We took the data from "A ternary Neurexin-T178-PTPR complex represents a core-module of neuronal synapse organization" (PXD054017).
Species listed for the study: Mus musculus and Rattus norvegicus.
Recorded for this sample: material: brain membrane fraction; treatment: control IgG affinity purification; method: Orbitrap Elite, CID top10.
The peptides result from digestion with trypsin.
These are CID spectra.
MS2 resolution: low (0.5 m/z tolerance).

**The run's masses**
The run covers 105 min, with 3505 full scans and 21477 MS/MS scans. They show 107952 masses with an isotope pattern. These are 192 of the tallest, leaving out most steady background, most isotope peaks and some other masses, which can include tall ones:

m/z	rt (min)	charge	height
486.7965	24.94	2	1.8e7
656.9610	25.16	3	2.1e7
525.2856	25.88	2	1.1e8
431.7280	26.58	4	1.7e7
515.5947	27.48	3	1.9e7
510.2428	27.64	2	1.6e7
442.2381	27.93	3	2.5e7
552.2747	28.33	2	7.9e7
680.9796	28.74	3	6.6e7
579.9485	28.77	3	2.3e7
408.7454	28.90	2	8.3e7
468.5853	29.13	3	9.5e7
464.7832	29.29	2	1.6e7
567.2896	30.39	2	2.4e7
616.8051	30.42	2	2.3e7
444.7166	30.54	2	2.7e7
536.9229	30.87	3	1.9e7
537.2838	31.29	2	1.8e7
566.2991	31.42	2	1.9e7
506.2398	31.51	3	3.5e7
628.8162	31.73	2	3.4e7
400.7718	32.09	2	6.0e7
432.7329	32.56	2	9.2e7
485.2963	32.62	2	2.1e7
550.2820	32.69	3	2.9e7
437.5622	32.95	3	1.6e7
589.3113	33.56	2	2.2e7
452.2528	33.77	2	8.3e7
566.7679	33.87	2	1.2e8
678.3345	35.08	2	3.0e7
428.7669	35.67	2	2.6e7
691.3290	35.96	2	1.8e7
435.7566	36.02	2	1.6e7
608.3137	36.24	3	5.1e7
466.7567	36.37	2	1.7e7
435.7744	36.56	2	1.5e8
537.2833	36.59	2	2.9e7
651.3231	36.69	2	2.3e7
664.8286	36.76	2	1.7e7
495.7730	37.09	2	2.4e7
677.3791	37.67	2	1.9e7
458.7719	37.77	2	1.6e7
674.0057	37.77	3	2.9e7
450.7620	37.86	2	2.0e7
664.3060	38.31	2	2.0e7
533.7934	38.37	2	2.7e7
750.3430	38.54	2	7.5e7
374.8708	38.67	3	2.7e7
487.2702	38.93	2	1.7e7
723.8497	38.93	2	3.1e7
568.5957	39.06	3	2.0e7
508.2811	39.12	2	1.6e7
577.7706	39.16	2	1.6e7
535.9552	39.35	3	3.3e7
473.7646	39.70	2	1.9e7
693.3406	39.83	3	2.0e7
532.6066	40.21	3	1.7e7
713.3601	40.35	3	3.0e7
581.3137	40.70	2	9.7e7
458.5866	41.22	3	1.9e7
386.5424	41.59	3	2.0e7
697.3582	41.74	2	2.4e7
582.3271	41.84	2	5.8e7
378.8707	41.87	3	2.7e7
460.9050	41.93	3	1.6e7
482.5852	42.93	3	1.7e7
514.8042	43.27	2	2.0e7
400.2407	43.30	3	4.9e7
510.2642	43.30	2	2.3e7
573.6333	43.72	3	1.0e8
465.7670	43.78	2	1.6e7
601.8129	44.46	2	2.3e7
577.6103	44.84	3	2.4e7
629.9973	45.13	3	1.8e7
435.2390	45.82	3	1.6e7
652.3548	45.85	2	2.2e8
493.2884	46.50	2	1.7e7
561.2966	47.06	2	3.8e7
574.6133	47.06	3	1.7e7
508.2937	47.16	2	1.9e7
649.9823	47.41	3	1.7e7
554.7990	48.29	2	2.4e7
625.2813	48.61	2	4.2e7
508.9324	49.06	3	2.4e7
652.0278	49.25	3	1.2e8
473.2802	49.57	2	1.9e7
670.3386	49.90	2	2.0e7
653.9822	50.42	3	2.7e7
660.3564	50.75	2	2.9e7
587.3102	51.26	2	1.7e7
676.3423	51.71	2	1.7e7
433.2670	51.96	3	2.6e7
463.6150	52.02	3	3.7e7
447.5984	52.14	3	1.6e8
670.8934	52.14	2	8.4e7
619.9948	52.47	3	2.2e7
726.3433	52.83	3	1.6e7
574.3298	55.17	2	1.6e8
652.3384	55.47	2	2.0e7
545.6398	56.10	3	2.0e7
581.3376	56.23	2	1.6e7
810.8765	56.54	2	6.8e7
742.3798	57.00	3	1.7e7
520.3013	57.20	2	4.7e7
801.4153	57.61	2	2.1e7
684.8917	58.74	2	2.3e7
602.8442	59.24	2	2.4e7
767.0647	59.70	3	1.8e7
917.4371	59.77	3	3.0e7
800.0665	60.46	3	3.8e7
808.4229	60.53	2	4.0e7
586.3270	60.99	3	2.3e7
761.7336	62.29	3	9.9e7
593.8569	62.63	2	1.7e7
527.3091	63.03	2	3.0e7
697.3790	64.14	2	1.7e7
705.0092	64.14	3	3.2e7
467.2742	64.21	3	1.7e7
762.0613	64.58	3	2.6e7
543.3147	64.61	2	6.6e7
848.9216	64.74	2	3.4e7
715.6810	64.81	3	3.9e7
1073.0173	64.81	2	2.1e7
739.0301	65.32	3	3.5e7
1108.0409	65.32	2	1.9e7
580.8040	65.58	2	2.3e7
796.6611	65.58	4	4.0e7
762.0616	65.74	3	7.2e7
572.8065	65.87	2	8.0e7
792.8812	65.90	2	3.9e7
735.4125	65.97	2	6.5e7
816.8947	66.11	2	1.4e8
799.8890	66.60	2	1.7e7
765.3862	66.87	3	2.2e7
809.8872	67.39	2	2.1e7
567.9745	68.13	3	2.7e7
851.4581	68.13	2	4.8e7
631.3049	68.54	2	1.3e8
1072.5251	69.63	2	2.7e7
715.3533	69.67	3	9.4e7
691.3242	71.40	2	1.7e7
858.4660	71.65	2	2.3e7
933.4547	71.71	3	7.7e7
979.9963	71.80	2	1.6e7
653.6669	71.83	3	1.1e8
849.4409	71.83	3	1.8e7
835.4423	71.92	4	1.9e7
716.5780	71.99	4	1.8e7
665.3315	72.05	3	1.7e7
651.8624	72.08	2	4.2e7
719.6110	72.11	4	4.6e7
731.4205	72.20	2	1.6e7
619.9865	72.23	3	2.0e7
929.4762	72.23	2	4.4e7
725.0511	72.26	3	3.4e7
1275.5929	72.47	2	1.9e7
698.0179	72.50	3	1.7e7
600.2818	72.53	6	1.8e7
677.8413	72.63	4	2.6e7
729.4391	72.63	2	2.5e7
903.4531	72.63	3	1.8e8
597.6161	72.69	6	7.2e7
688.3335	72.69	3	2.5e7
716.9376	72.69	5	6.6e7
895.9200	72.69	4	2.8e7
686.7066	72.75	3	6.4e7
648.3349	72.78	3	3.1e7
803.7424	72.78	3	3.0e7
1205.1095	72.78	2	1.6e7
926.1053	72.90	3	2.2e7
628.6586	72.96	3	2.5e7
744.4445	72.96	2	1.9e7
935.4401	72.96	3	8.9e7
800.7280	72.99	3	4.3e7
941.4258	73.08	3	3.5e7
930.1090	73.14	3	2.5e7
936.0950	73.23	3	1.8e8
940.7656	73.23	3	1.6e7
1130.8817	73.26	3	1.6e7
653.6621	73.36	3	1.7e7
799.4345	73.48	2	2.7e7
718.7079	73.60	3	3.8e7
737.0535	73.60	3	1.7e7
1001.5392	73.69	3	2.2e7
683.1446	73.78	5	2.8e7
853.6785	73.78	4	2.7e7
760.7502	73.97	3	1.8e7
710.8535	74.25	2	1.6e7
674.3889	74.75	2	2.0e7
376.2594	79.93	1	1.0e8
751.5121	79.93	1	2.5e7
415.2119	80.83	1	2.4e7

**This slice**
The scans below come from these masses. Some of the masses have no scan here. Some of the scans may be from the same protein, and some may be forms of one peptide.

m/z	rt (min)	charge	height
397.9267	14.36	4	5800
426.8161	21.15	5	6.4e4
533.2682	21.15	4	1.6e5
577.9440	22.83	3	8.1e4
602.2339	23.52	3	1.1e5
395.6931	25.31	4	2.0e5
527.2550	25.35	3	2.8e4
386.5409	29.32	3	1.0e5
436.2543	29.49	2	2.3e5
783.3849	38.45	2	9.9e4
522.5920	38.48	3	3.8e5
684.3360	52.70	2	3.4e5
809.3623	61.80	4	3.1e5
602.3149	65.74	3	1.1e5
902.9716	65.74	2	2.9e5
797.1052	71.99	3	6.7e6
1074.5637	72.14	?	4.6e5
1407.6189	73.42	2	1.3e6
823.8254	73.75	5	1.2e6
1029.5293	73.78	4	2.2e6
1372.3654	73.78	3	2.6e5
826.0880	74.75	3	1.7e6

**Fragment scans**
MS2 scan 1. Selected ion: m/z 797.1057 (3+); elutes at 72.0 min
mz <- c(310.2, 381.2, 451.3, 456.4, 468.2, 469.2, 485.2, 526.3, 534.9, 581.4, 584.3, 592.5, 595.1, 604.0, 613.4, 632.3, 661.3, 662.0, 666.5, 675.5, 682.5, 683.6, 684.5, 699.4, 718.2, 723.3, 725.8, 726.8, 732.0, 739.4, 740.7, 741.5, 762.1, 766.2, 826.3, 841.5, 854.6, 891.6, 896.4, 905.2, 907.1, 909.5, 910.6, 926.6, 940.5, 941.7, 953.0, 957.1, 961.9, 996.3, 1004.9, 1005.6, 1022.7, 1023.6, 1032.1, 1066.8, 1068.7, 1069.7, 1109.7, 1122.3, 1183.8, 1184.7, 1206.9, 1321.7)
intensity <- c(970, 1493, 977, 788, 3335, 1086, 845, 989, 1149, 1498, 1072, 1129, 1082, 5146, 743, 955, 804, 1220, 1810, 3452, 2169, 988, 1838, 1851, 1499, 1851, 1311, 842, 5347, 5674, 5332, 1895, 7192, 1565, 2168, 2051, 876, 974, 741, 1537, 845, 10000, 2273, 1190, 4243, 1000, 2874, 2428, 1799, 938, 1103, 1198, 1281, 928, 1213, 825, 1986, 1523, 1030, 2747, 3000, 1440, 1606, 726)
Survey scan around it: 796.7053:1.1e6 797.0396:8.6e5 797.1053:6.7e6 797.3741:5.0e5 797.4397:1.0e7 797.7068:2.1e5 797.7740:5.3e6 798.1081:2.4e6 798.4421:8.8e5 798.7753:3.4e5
Putative peptide: SGINLKDLVQDPSLLGGTISAYK
Confidence: 0.99
Protein: Gephyrin (Gphn, Q8BUV3, Mus musculus)
Fragment assignments:
  310.2 y(2)
  381.2 y(3)
  451.3 y(4)-17
  468.2 y(4)
  469.2 y(4) M+1
  485.2 b(5)
  534.9 b(10)^2
  581.4 y(5)
  592.5 b(11)^2
  604.0 y(12)^2
  613.4 b(6)
  661.3 y(13)^2
  675.5 b(13)-18^2
  682.5 y(6)
  683.6 y(6) M+1
  684.5 b(13)^2
  732.0 b(14)-18^2
  739.4 y(7)
  740.7 b(14)^2
  826.3 b(16)^2
  841.5 b(8)
  854.6 b(17)^2
  905.2 b(18)^2
  909.5 y(9)
  910.6 y(9) M+1
  940.5 b(9)
  941.7 b(9) M+1
  1004.9 b(20)^2
  1022.7 y(10)
  1023.6 y(10) M+1
  1066.8 y(20)^2
  1068.7 b(10)
  1069.7 b(10) M+1
  1109.7 y(11)
  1122.3 b(22)^2
  1183.8 b(11)
  1184.7 b(11) M+1
  1321.7 y(13)

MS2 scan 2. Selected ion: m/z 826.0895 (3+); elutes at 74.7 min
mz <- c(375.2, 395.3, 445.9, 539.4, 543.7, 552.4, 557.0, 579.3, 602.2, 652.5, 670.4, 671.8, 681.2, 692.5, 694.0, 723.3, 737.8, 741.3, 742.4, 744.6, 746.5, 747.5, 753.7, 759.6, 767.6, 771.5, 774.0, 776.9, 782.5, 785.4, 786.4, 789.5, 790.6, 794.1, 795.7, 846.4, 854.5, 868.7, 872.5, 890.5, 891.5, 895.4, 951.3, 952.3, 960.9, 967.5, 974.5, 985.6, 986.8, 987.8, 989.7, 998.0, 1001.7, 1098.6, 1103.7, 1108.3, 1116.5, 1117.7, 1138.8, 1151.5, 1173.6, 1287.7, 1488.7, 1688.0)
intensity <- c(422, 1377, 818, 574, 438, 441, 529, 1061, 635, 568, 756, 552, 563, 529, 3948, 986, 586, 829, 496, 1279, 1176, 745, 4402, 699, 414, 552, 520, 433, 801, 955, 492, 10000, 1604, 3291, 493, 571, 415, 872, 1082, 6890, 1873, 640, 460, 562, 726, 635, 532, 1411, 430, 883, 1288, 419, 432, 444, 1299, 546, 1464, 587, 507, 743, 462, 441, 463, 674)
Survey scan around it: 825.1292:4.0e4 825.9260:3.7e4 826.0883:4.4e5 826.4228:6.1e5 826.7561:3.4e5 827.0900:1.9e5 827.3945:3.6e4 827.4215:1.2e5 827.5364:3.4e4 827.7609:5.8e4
Putative peptide: EAPGMALAMLMGSLNVTPLGM(+15.99)LSR
Confidence: 0.99
Protein: Gephyrin (Gphn, Q8BUV3, Mus musculus)
Fragment assignments:
  375.2 y(3)
  395.3 y(7)^2
  445.9 y(8)^2
  552.4 y(10)^2
  579.3 y(5)
  670.4 b(7)
  692.5 y(6)
  723.3 b(8)-18
  741.3 b(8)
  742.4 b(8) M+1
  744.6 b(15)^2
  746.5 y(14)^2
  771.5 y(7)-18
  789.5 y(7)
  790.6 y(7) M+1
  794.1 b(16)^2
  854.5 b(9)-18
  868.7 y(16)^2
  872.5 b(9)
  890.5 y(8)
  891.5 y(8) M+1
  967.5 b(10)-18
  985.6 b(10)
  989.7 y(9)
  1098.6 b(11)-18
  1103.7 y(10)
  1108.3 b(22)^2
  1116.5 b(11)
  1117.7 b(11) M+1
  1138.8 y(22)^2
  1173.6 b(12)
  1688.0 b(17)

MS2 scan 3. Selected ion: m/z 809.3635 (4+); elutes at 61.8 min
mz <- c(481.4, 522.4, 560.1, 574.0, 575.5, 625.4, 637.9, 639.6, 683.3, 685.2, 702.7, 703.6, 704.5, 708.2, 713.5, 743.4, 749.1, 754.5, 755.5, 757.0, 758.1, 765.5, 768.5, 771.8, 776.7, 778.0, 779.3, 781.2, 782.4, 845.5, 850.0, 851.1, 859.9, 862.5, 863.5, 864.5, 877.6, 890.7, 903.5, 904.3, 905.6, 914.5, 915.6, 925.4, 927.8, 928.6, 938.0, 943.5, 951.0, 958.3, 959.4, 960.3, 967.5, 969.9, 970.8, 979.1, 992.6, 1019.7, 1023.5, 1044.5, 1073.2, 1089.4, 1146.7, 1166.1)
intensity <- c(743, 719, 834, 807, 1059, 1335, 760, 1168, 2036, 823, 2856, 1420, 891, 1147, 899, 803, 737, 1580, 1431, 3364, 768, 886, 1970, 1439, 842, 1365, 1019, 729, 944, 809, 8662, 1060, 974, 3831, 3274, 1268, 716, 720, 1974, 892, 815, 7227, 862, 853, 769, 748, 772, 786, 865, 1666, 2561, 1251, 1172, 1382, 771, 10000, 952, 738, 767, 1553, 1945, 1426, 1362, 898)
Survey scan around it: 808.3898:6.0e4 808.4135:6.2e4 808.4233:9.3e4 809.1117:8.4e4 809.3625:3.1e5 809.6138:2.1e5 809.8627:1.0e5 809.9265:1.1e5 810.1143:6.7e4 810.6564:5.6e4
Putative peptide: LM(+15.99)EIGPEDMNMEEYKRWHEDYSLFR
Confidence: 0.45
Not ruled out: LMEIGPEDM(+15.99)NMEEYKRWHEDYSLFR (0.25); LMEIGPEDMNM(+15.99)EEYKRWHEDYSLFR (0.10)
Protein: Ubiquitin carboxyl-terminal hydrolase 28 (Usp28, D3ZJ96, Rattus norvegicus)
Fragment assignments (best match):
  522.4 y(4)
  560.1 b(5)
  685.2 y(5)
  768.5 b(13)^2 or b(7)-18
  782.4 y(6)-18
  850.0 b(14)^2
  979.1 y(14)^2

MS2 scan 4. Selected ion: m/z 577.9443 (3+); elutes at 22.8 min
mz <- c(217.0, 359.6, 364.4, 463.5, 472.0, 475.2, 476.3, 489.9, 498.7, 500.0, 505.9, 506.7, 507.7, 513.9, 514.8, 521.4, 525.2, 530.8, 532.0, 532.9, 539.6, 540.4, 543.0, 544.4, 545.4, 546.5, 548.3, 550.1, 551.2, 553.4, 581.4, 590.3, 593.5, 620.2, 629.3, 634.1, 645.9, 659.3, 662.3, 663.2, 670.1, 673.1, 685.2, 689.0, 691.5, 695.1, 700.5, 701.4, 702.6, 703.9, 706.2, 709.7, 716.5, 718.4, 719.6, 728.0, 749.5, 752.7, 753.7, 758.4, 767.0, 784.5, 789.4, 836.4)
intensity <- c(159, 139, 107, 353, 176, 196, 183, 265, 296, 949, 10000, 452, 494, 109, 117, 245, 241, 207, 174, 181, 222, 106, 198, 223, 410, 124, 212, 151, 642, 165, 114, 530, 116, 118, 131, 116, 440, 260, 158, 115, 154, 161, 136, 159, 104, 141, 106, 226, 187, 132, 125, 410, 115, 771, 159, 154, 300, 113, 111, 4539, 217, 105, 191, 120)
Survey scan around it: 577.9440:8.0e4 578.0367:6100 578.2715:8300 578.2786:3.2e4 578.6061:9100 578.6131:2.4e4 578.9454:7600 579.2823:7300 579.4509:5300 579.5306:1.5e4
Putative peptide: DTPQERDTAQDGSAIK
Confidence: 0.99
Protein: RIKEN cDNA D430041D05 gene (D430041D05Rik, A0A2R8VKG2, Mus musculus)
Fragment assignments:
  498.7 b(9)-18^2
  500.0 y(14)-18^3
  505.9 y(14)^3
  507.7 b(9)^2
  590.3 y(6)
  645.9 y(12)^2
  718.4 y(7)
  719.6 y(7) M+1
  758.4 y(14)^2

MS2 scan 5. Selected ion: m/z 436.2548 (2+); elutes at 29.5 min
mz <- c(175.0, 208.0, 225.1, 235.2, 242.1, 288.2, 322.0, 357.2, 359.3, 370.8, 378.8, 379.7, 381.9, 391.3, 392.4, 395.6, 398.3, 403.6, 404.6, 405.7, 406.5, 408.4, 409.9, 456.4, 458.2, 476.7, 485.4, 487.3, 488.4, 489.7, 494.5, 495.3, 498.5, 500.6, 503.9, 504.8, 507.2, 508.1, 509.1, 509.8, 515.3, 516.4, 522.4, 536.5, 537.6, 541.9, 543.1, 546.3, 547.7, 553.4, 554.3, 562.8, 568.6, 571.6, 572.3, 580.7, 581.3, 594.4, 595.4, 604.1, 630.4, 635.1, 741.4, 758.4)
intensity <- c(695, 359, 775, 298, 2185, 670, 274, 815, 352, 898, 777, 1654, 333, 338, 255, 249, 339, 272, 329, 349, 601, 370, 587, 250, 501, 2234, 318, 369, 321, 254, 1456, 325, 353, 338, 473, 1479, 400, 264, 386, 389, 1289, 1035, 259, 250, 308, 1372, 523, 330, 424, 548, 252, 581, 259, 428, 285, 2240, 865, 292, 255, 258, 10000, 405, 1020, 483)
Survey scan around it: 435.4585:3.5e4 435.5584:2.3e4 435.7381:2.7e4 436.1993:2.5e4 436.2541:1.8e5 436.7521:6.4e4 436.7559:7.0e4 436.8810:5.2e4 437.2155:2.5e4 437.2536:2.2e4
Putative peptide: LQDVQIR
Confidence: 0.90
Fragment assignments:
  225.1 b(2)-17
  242.1 b(2)
  288.2 y(2)
  357.2 b(3)
  370.8 y(6)-18^2
  379.7 y(6)^2
  515.3 y(4)
  630.4 y(5)
  741.4 y(6)-17
  758.4 y(6)

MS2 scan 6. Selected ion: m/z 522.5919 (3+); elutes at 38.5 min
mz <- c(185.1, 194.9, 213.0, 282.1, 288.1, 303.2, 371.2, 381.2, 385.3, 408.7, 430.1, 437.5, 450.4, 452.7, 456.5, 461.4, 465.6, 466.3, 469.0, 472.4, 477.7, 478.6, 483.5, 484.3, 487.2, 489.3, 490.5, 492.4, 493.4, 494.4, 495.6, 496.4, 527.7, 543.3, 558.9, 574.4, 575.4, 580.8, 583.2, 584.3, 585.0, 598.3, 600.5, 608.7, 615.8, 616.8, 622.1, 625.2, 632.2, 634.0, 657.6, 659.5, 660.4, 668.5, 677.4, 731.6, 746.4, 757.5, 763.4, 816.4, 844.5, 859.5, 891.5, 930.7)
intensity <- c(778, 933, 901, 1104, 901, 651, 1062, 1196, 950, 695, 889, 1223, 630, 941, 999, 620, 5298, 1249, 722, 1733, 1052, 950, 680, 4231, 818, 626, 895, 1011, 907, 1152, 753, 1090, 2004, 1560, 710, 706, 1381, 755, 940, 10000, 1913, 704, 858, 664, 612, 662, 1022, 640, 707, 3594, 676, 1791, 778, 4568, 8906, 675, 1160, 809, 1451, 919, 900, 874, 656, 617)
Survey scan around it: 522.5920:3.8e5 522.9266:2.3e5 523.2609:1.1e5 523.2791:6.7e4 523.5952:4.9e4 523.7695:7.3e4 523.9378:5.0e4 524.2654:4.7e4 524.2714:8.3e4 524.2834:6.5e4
Putative peptide: DPSVLYQYQTHSK
Confidence: 0.99
Protein: Rho GTPase-activating protein 32 (Arhgap32, Q811P8, Mus musculus)
Fragment assignments:
  185.1 a(2)
  213.0 b(2)
  282.1 b(3)-18
  371.2 y(3)
  381.2 b(4)-18
  472.4 y(4)
  494.4 b(5)-18
  527.7 y(8)^2
  583.2 y(5)-17
  584.3 y(9)^2
  598.3 b(10)^2
  600.5 y(5)
  634.0 y(10)^2
  668.5 y(11)-18^2
  677.4 y(11)^2
  763.4 y(6)
  891.5 y(7)

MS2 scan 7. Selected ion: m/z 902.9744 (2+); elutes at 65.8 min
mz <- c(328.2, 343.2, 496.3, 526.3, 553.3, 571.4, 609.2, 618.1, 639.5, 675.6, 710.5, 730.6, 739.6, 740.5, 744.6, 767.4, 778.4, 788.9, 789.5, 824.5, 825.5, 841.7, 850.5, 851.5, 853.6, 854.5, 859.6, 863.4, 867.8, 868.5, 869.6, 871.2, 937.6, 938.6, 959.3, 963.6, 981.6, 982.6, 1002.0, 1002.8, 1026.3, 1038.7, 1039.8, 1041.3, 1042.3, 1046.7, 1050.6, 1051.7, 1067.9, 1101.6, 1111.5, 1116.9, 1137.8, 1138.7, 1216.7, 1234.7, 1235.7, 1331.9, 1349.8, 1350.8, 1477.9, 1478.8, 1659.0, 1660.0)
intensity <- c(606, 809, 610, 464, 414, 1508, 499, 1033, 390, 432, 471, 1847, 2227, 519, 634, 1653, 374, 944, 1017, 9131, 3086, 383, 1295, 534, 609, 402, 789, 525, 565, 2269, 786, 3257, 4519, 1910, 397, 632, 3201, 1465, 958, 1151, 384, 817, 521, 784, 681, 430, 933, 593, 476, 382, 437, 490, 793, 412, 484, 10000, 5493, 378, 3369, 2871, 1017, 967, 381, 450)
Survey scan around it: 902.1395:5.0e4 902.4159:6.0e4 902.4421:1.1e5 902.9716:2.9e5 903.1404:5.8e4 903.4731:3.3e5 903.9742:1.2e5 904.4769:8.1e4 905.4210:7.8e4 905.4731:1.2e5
Putative peptide: DLVQDPSLLGGTIS(+27.99)AYK
Confidence: 0.85
Protein: Gephyrin (Gphn, Q8BUV3, Mus musculus)
Fragment assignments:
  328.2 b(3)
  496.3 y(4)
  553.3 b(5)-18
  571.4 b(5)
  618.1 y(12)^2
  675.6 y(13)^2
  710.5 y(6)
  730.6 y(14)-18^2
  739.6 y(14)^2
  767.4 y(7)
  788.9 y(15)^2
  824.5 y(8)
  825.5 y(8) M+1
  850.5 b(8)-18
  868.5 b(8)
  869.6 b(8) M+1
  937.6 y(9)
  938.6 y(9) M+1
  963.6 b(9)-18
  981.6 b(9)
  982.6 b(9) M+1
  1038.7 b(10)
  1039.8 b(10) M+1
  1050.6 y(10)
  1051.7 y(10) M+1
  1137.8 y(11)
  1138.7 y(11) M+1
  1216.7 y(12)-18
  1234.7 y(12)
  1235.7 y(12) M+1
  1331.9 y(13)-18
  1349.8 y(13)
  1350.8 y(13) M+1
  1477.9 y(14) or b(15)-18
  1659.0 b(16)
  1660.0 b(16) M+1

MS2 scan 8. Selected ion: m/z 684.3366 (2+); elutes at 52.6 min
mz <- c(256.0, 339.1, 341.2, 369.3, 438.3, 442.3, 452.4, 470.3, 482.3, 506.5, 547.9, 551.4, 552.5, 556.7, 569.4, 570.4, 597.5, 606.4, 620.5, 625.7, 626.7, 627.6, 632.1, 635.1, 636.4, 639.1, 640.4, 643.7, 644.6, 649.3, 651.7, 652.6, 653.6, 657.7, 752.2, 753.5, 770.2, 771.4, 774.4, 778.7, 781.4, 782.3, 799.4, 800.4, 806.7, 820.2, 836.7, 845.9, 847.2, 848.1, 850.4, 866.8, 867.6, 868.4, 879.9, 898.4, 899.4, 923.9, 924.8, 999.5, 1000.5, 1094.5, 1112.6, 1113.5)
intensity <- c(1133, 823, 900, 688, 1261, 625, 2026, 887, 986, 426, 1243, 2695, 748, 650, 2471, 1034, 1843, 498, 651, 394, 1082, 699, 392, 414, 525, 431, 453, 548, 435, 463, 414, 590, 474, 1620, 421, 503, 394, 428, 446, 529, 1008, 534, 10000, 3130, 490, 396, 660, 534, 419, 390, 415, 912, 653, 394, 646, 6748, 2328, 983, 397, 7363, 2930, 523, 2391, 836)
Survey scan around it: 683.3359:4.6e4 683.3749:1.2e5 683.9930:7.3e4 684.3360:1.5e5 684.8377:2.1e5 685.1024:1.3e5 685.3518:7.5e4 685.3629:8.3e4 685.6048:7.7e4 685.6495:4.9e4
Putative peptide: VGVLTVSDS(+27.99)C(+57.02)FR
Confidence: 0.90
Protein: Gephyrin (Gphn, Q8BUV3, Mus musculus)
Fragment assignments:
  341.2 a(4)
  369.3 b(4)
  442.3 a(5)
  452.4 b(5)-18
  470.3 b(5)
  482.3 y(3)
  547.9 y(9)-18^2
  551.4 b(6)-18
  552.5 b(6)-18 M+1
  569.4 b(6)
  570.4 b(6) M+1
  597.5 y(10)-18^2 or y(4)
  606.4 y(10)^2
  753.5 b(8)-18
  771.4 b(8)
  781.4 y(6)-18
  799.4 y(6)
  800.4 y(6) M+1
  898.4 y(7)
  899.4 y(7) M+1
  999.5 y(8)
  1000.5 y(8) M+1
  1094.5 y(9)-18
  1112.6 y(9)
  1113.5 y(9) M+1

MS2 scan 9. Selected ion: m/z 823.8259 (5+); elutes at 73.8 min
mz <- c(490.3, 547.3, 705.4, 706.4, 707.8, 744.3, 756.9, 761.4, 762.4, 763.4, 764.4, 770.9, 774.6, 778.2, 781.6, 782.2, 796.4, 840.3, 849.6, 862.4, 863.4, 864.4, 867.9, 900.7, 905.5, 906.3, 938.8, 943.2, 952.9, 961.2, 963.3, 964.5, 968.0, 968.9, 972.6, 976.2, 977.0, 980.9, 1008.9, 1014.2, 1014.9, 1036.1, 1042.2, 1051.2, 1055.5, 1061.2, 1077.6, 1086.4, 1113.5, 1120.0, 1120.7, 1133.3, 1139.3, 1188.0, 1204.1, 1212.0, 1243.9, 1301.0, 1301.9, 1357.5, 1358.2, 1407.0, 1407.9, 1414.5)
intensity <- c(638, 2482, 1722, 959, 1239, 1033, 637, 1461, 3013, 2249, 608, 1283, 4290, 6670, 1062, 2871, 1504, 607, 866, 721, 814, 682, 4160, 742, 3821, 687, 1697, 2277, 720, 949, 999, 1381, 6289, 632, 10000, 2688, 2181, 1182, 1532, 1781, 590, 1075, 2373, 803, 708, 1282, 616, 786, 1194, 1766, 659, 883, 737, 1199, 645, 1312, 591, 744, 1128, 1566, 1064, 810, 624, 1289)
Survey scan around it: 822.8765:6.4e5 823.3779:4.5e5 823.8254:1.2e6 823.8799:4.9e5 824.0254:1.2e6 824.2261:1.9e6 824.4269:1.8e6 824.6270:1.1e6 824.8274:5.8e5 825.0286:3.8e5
Putative peptide: IVPDEIEEIKETLIDWC(+57.02)DEKELNLILTTGGTGFAPR
Confidence: 0.90
Protein: Gephyrin (Gphn, Q8BUV3, Mus musculus)
Fragment assignments:
  490.3 y(4)
  547.3 y(5)
  705.4 y(7)
  706.4 y(7) M+1
  762.4 y(8)
  796.4 b(7)
  863.4 y(9)
  964.5 y(10)
  1077.6 y(11)
  1188.0 y(31)^3
  1301.9 y(34)^3
  1407.0 b(23)^2

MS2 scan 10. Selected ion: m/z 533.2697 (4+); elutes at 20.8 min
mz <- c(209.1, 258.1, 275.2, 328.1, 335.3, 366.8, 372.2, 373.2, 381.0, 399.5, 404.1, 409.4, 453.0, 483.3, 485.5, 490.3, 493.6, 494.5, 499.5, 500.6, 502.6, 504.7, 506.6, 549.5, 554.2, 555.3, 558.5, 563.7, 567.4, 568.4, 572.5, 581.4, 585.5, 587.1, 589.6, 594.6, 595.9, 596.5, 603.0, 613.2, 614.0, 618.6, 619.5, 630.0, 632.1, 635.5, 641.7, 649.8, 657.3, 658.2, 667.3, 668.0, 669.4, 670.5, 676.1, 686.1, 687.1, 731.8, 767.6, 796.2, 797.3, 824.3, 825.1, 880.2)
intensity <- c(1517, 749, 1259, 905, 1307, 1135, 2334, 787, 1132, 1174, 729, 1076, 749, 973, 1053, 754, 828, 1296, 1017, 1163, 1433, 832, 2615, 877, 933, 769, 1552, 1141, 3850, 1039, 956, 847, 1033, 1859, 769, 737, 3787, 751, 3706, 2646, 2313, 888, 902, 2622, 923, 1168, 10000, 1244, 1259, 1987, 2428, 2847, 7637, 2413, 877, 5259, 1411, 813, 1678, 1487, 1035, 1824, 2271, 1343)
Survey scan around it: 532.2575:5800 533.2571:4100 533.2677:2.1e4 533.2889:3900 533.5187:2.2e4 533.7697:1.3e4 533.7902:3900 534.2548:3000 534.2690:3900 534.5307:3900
Putative peptide: AHHHGGYGSTQAEKPSLPQK
Confidence: 0.99
Protein: Rho GTPase-activating protein 32 (Arhgap32, Q811P8, Mus musculus)
Fragment assignments:
  209.1 b(2)
  258.1 y(2)-17
  275.2 y(2)
  328.1 b(3)-18
  372.2 y(3)
  373.2 y(3) M+1
  399.5 y(7)^2
  409.4 b(8)^2
  453.0 b(9)^2
  483.3 b(4)
  485.5 y(4)
  567.4 b(11)^2
  572.5 y(5)
  595.9 y(17)^3
  603.0 b(12)^2
  641.7 y(18)^3
  657.3 y(12)^2
  667.3 b(13)^2
  669.4 y(6)
  670.5 y(6) M+1
  686.1 y(13)^2
  767.6 y(14)^2
  796.2 y(15)^2
  824.3 y(16)^2
  880.2 b(17)^2

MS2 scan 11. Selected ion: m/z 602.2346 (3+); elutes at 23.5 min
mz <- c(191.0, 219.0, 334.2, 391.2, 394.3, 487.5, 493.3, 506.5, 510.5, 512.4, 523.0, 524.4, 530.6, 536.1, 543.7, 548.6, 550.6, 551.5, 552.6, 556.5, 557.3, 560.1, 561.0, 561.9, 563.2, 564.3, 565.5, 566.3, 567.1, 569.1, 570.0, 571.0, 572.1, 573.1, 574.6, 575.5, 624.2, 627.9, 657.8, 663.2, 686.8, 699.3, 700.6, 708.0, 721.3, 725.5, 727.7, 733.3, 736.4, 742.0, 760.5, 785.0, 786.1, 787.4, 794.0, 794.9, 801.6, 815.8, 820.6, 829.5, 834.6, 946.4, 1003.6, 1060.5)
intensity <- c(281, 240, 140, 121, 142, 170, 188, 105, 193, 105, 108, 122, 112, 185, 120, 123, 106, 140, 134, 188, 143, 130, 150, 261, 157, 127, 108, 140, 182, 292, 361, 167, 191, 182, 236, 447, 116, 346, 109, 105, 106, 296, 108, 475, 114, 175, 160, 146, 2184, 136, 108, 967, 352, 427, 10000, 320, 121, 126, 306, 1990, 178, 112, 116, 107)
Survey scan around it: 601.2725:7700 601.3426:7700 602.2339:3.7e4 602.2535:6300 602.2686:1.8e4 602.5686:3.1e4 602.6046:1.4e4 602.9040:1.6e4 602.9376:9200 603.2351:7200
Putative peptide: FADGC(+57.02)GHNC(+57.02)SYC(+57.02)QTK
Confidence: 0.99
Protein: Regulating synaptic membrane exocytosis protein 2 (Rims2, Q9EQZ7, Mus musculus)
Fragment assignments:
  191.0 a(2)
  219.0 b(2)
  627.9 y(10)^2
  708.0 y(11)^2
  736.4 y(12)^2
  785.0 y(13)-18^2
  794.0 y(13)^2
  829.5 y(14)^2

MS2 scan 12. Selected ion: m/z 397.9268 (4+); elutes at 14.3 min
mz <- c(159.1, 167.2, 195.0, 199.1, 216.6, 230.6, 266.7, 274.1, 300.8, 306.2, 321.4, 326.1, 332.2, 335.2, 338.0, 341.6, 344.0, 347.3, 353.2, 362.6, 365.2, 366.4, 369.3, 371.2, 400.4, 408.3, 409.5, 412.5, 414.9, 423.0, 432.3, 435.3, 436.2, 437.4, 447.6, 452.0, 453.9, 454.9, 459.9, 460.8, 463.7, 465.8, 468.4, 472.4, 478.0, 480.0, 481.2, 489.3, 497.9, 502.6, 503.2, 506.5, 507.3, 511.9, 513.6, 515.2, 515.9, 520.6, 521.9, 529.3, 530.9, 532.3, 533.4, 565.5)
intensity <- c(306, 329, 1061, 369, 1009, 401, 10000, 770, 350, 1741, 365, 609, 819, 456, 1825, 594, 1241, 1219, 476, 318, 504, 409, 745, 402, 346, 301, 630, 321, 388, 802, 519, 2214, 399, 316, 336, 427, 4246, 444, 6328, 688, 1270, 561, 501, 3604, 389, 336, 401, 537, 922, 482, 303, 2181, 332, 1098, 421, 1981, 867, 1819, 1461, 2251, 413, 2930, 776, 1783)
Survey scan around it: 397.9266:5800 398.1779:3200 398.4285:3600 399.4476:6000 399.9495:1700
Putative peptide: GHQHSVC(+57.02)NHPEMR
Confidence: 0.99
Protein: Protein ZNF365 (Znf365, Q8BG89, Mus musculus)
Fragment assignments:
  167.2 a(2)
  195.0 b(2)
  266.7 y(4)^2
  306.2 y(2)
  435.3 y(3)
  436.2 y(3) M+1
  472.4 y(7)^2
  521.9 y(8)^2
  529.3 b(9)^2 or b(5)-18
  532.3 y(4)
  533.4 y(4) M+1
  565.5 y(9)^2

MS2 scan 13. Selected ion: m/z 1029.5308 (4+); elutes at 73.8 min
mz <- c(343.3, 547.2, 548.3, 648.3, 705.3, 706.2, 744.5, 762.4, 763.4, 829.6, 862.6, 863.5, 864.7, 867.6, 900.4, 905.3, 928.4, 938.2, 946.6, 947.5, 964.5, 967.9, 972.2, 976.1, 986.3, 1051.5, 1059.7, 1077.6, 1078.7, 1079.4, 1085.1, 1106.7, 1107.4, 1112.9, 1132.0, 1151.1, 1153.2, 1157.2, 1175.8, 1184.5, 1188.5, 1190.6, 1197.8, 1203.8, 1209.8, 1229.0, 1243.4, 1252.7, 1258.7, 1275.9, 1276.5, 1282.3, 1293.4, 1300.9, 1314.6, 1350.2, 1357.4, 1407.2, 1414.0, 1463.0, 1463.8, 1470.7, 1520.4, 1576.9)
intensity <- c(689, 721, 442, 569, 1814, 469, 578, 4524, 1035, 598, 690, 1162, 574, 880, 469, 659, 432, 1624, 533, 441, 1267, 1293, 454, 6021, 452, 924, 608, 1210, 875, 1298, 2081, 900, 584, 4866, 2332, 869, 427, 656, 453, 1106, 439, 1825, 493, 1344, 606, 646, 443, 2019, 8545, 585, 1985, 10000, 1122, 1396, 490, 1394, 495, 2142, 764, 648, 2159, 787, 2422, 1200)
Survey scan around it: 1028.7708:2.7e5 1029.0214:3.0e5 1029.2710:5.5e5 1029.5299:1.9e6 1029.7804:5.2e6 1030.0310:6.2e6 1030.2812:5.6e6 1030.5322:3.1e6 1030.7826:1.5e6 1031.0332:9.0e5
The same neutral mass as scan 9, in a different charge state and at about the same time. Recurring here: scan 9's y(5), y(7), y(8), y(9), y(10) and y(11).
Putative peptide: IVPDEIEEIKETLIDWC(+57.02)DEKELNLILTTGGTGFAPR
Confidence: 0.90
Protein: Gephyrin (Gphn, Q8BUV3, Mus musculus)
Fragment assignments:
  343.3 y(3)
  547.2 y(5)
  705.3 y(7)
  706.2 y(7) M+1
  744.5 y(8)-18
  762.4 y(8)
  763.4 y(8) M+1
  863.5 y(9)
  864.7 y(9) M+1
  938.2 b(23)^3
  946.6 y(10)-18
  964.5 y(10)
  976.1 b(24)^3
  1051.5 b(26)^3
  1059.7 y(11)-18
  1077.6 y(11)
  1078.7 y(11) M+1
  1085.1 b(27)^3
  1107.4 y(29)^3
  1190.6 y(12)
  1258.7 b(33)^3
  1282.3 b(34)^3
  1293.4 b(21)^2

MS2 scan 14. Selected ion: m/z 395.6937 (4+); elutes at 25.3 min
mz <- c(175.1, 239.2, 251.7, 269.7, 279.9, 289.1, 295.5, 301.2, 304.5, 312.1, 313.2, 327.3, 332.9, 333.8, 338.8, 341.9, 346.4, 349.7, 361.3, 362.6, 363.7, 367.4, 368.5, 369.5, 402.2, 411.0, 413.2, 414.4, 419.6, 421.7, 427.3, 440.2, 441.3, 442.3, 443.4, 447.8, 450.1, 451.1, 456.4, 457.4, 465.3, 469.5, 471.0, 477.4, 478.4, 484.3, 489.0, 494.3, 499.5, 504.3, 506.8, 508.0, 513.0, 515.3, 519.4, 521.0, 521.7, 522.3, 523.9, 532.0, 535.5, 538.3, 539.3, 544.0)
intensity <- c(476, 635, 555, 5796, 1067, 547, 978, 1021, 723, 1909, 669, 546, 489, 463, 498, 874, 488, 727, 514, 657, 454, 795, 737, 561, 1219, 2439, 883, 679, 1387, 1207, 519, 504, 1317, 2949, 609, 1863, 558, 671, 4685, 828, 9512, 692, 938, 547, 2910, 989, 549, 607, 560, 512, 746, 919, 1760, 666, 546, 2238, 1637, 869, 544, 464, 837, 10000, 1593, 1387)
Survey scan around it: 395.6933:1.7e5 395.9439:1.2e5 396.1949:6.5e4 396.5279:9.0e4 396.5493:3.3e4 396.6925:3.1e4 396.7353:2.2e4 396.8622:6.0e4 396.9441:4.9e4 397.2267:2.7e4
Putative peptide: KLHDMGC(+57.02)SLPEHR
Confidence: 0.99
Protein: Rho GTPase-activating protein 32 (Arhgap32, Q811P8, Mus musculus)
Fragment assignments:
  175.1 y(1)
  269.7 y(4)^2
  312.1 y(2)
  341.9 b(6)^2
  421.7 b(7)^2
  441.3 y(3)
  456.4 b(8)-18^2
  465.3 b(8)^2
  478.4 y(8)^2
  494.3 b(4)
  521.7 b(9)^2
  538.3 y(4)
  539.3 y(4) M+1
  544.0 y(9)^2

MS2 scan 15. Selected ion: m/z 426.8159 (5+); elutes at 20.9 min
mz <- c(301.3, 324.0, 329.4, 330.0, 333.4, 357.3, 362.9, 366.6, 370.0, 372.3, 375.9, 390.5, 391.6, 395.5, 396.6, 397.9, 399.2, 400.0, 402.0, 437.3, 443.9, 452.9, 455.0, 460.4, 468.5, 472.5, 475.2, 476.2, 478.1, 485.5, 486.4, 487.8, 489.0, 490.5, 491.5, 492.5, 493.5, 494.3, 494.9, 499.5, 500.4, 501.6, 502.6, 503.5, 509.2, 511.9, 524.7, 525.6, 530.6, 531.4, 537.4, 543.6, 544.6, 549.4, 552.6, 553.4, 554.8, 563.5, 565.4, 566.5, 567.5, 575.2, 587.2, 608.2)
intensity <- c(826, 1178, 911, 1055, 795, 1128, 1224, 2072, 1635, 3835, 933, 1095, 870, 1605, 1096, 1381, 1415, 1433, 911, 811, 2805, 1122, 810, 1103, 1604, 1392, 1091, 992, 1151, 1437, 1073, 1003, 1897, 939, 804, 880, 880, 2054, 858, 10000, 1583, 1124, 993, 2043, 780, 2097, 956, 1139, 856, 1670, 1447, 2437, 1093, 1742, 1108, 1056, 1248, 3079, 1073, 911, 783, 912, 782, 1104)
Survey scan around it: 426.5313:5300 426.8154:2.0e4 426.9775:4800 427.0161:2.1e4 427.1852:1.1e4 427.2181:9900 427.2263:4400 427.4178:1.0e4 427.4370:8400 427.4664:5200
Putative peptide: AHHHGGYGSTQAEKPSLPQK
Confidence: 0.80
Protein: Rho GTPase-activating protein 32 (Arhgap32, Q811P8, Mus musculus), if the peptide is right
Fragment assignments:
  372.3 y(3)
  499.5 y(9)^2
  503.5 b(10)^2
  563.5 y(10)^2
  587.2 b(17)^3

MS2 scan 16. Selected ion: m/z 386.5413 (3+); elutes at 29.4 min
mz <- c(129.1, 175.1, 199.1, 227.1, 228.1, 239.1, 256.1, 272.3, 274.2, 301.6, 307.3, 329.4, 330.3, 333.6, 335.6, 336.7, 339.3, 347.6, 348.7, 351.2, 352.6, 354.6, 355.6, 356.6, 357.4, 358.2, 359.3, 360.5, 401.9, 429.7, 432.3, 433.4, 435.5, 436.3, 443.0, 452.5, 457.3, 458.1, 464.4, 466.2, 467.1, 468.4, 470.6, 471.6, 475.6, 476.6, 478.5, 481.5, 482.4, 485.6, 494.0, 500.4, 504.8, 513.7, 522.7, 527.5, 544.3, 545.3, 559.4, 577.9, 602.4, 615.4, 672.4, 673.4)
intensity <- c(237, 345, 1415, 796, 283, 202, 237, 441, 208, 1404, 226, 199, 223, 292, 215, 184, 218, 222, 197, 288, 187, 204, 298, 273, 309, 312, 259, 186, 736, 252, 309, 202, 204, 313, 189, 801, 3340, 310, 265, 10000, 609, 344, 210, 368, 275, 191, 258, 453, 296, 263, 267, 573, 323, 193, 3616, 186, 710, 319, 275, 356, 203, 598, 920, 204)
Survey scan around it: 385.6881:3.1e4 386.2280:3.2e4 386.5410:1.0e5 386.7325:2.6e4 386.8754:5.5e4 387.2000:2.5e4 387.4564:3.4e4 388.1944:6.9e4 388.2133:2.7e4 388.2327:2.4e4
Putative peptide: none found

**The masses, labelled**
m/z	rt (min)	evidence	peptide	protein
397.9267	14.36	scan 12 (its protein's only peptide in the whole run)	GHQHSVC(+57.02)NHPEMR	Znf365 (rests on one peptide)
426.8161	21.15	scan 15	AHHHGGYGSTQAEKPSLPQK (uncertain)	Arhgap32, if the peptide is right
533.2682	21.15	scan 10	AHHHGGYGSTQAEKPSLPQK	Arhgap32
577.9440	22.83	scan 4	DTPQERDTAQDGSAIK	RIKEN cDNA D430041D05 gene (A0A2R8VKG2)
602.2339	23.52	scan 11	FADGC(+57.02)GHNC(+57.02)SYC(+57.02)QTK	Rims2
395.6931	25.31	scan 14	KLHDMGC(+57.02)SLPEHR	Arhgap32
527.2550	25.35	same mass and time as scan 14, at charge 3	KLHDMGC(+57.02)SLPEHR	Arhgap32
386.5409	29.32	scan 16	unknown	-
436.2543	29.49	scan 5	LQDVQIR	-
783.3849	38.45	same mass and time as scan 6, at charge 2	DPSVLYQYQTHSK	Arhgap32
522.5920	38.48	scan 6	DPSVLYQYQTHSK	Arhgap32
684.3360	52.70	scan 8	VGVLTVSDS(+27.99)C(+57.02)FR	Gphn
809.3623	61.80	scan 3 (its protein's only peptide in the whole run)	LM(+15.99)EIGPEDMNMEEYKRWHEDYSLFR (site uncertain)	Usp28 (rests on one peptide)
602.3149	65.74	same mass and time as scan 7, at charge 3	DLVQDPSLLGGTIS(+27.99)AYK	Gphn
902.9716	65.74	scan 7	DLVQDPSLLGGTIS(+27.99)AYK	Gphn
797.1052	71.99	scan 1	SGINLKDLVQDPSLLGGTISAYK	Gphn
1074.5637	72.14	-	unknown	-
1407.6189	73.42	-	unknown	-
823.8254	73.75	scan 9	IVPDEIEEIKETLIDWC(+57.02)DEKELNLILTTGGTGFAPR	Gphn
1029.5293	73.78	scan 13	IVPDEIEEIKETLIDWC(+57.02)DEKELNLILTTGGTGFAPR	Gphn
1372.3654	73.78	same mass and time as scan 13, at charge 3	IVPDEIEEIKETLIDWC(+57.02)DEKELNLILTTGGTGFAPR	Gphn
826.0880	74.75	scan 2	EAPGMALAMLMGSLNVTPLGM(+15.99)LSR	Gphn

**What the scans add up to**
- Scans 1, 2, 7, 8, 9 and 13: 5 peptides of Gephyrin (Gphn, Q8BUV3, Mus musculus). These scans cover residues 17-28, 35-93 and 107-130 of its 769 residues.
- Scans 6, 10 and 14: 3 peptides of Rho GTPase-activating protein 32 (Arhgap32, Q811P8, Mus musculus). These scans cover residues 1842-1861, 1869-1881 and 2002-2014 of its 2089 residues. Scan 15 may belong here too.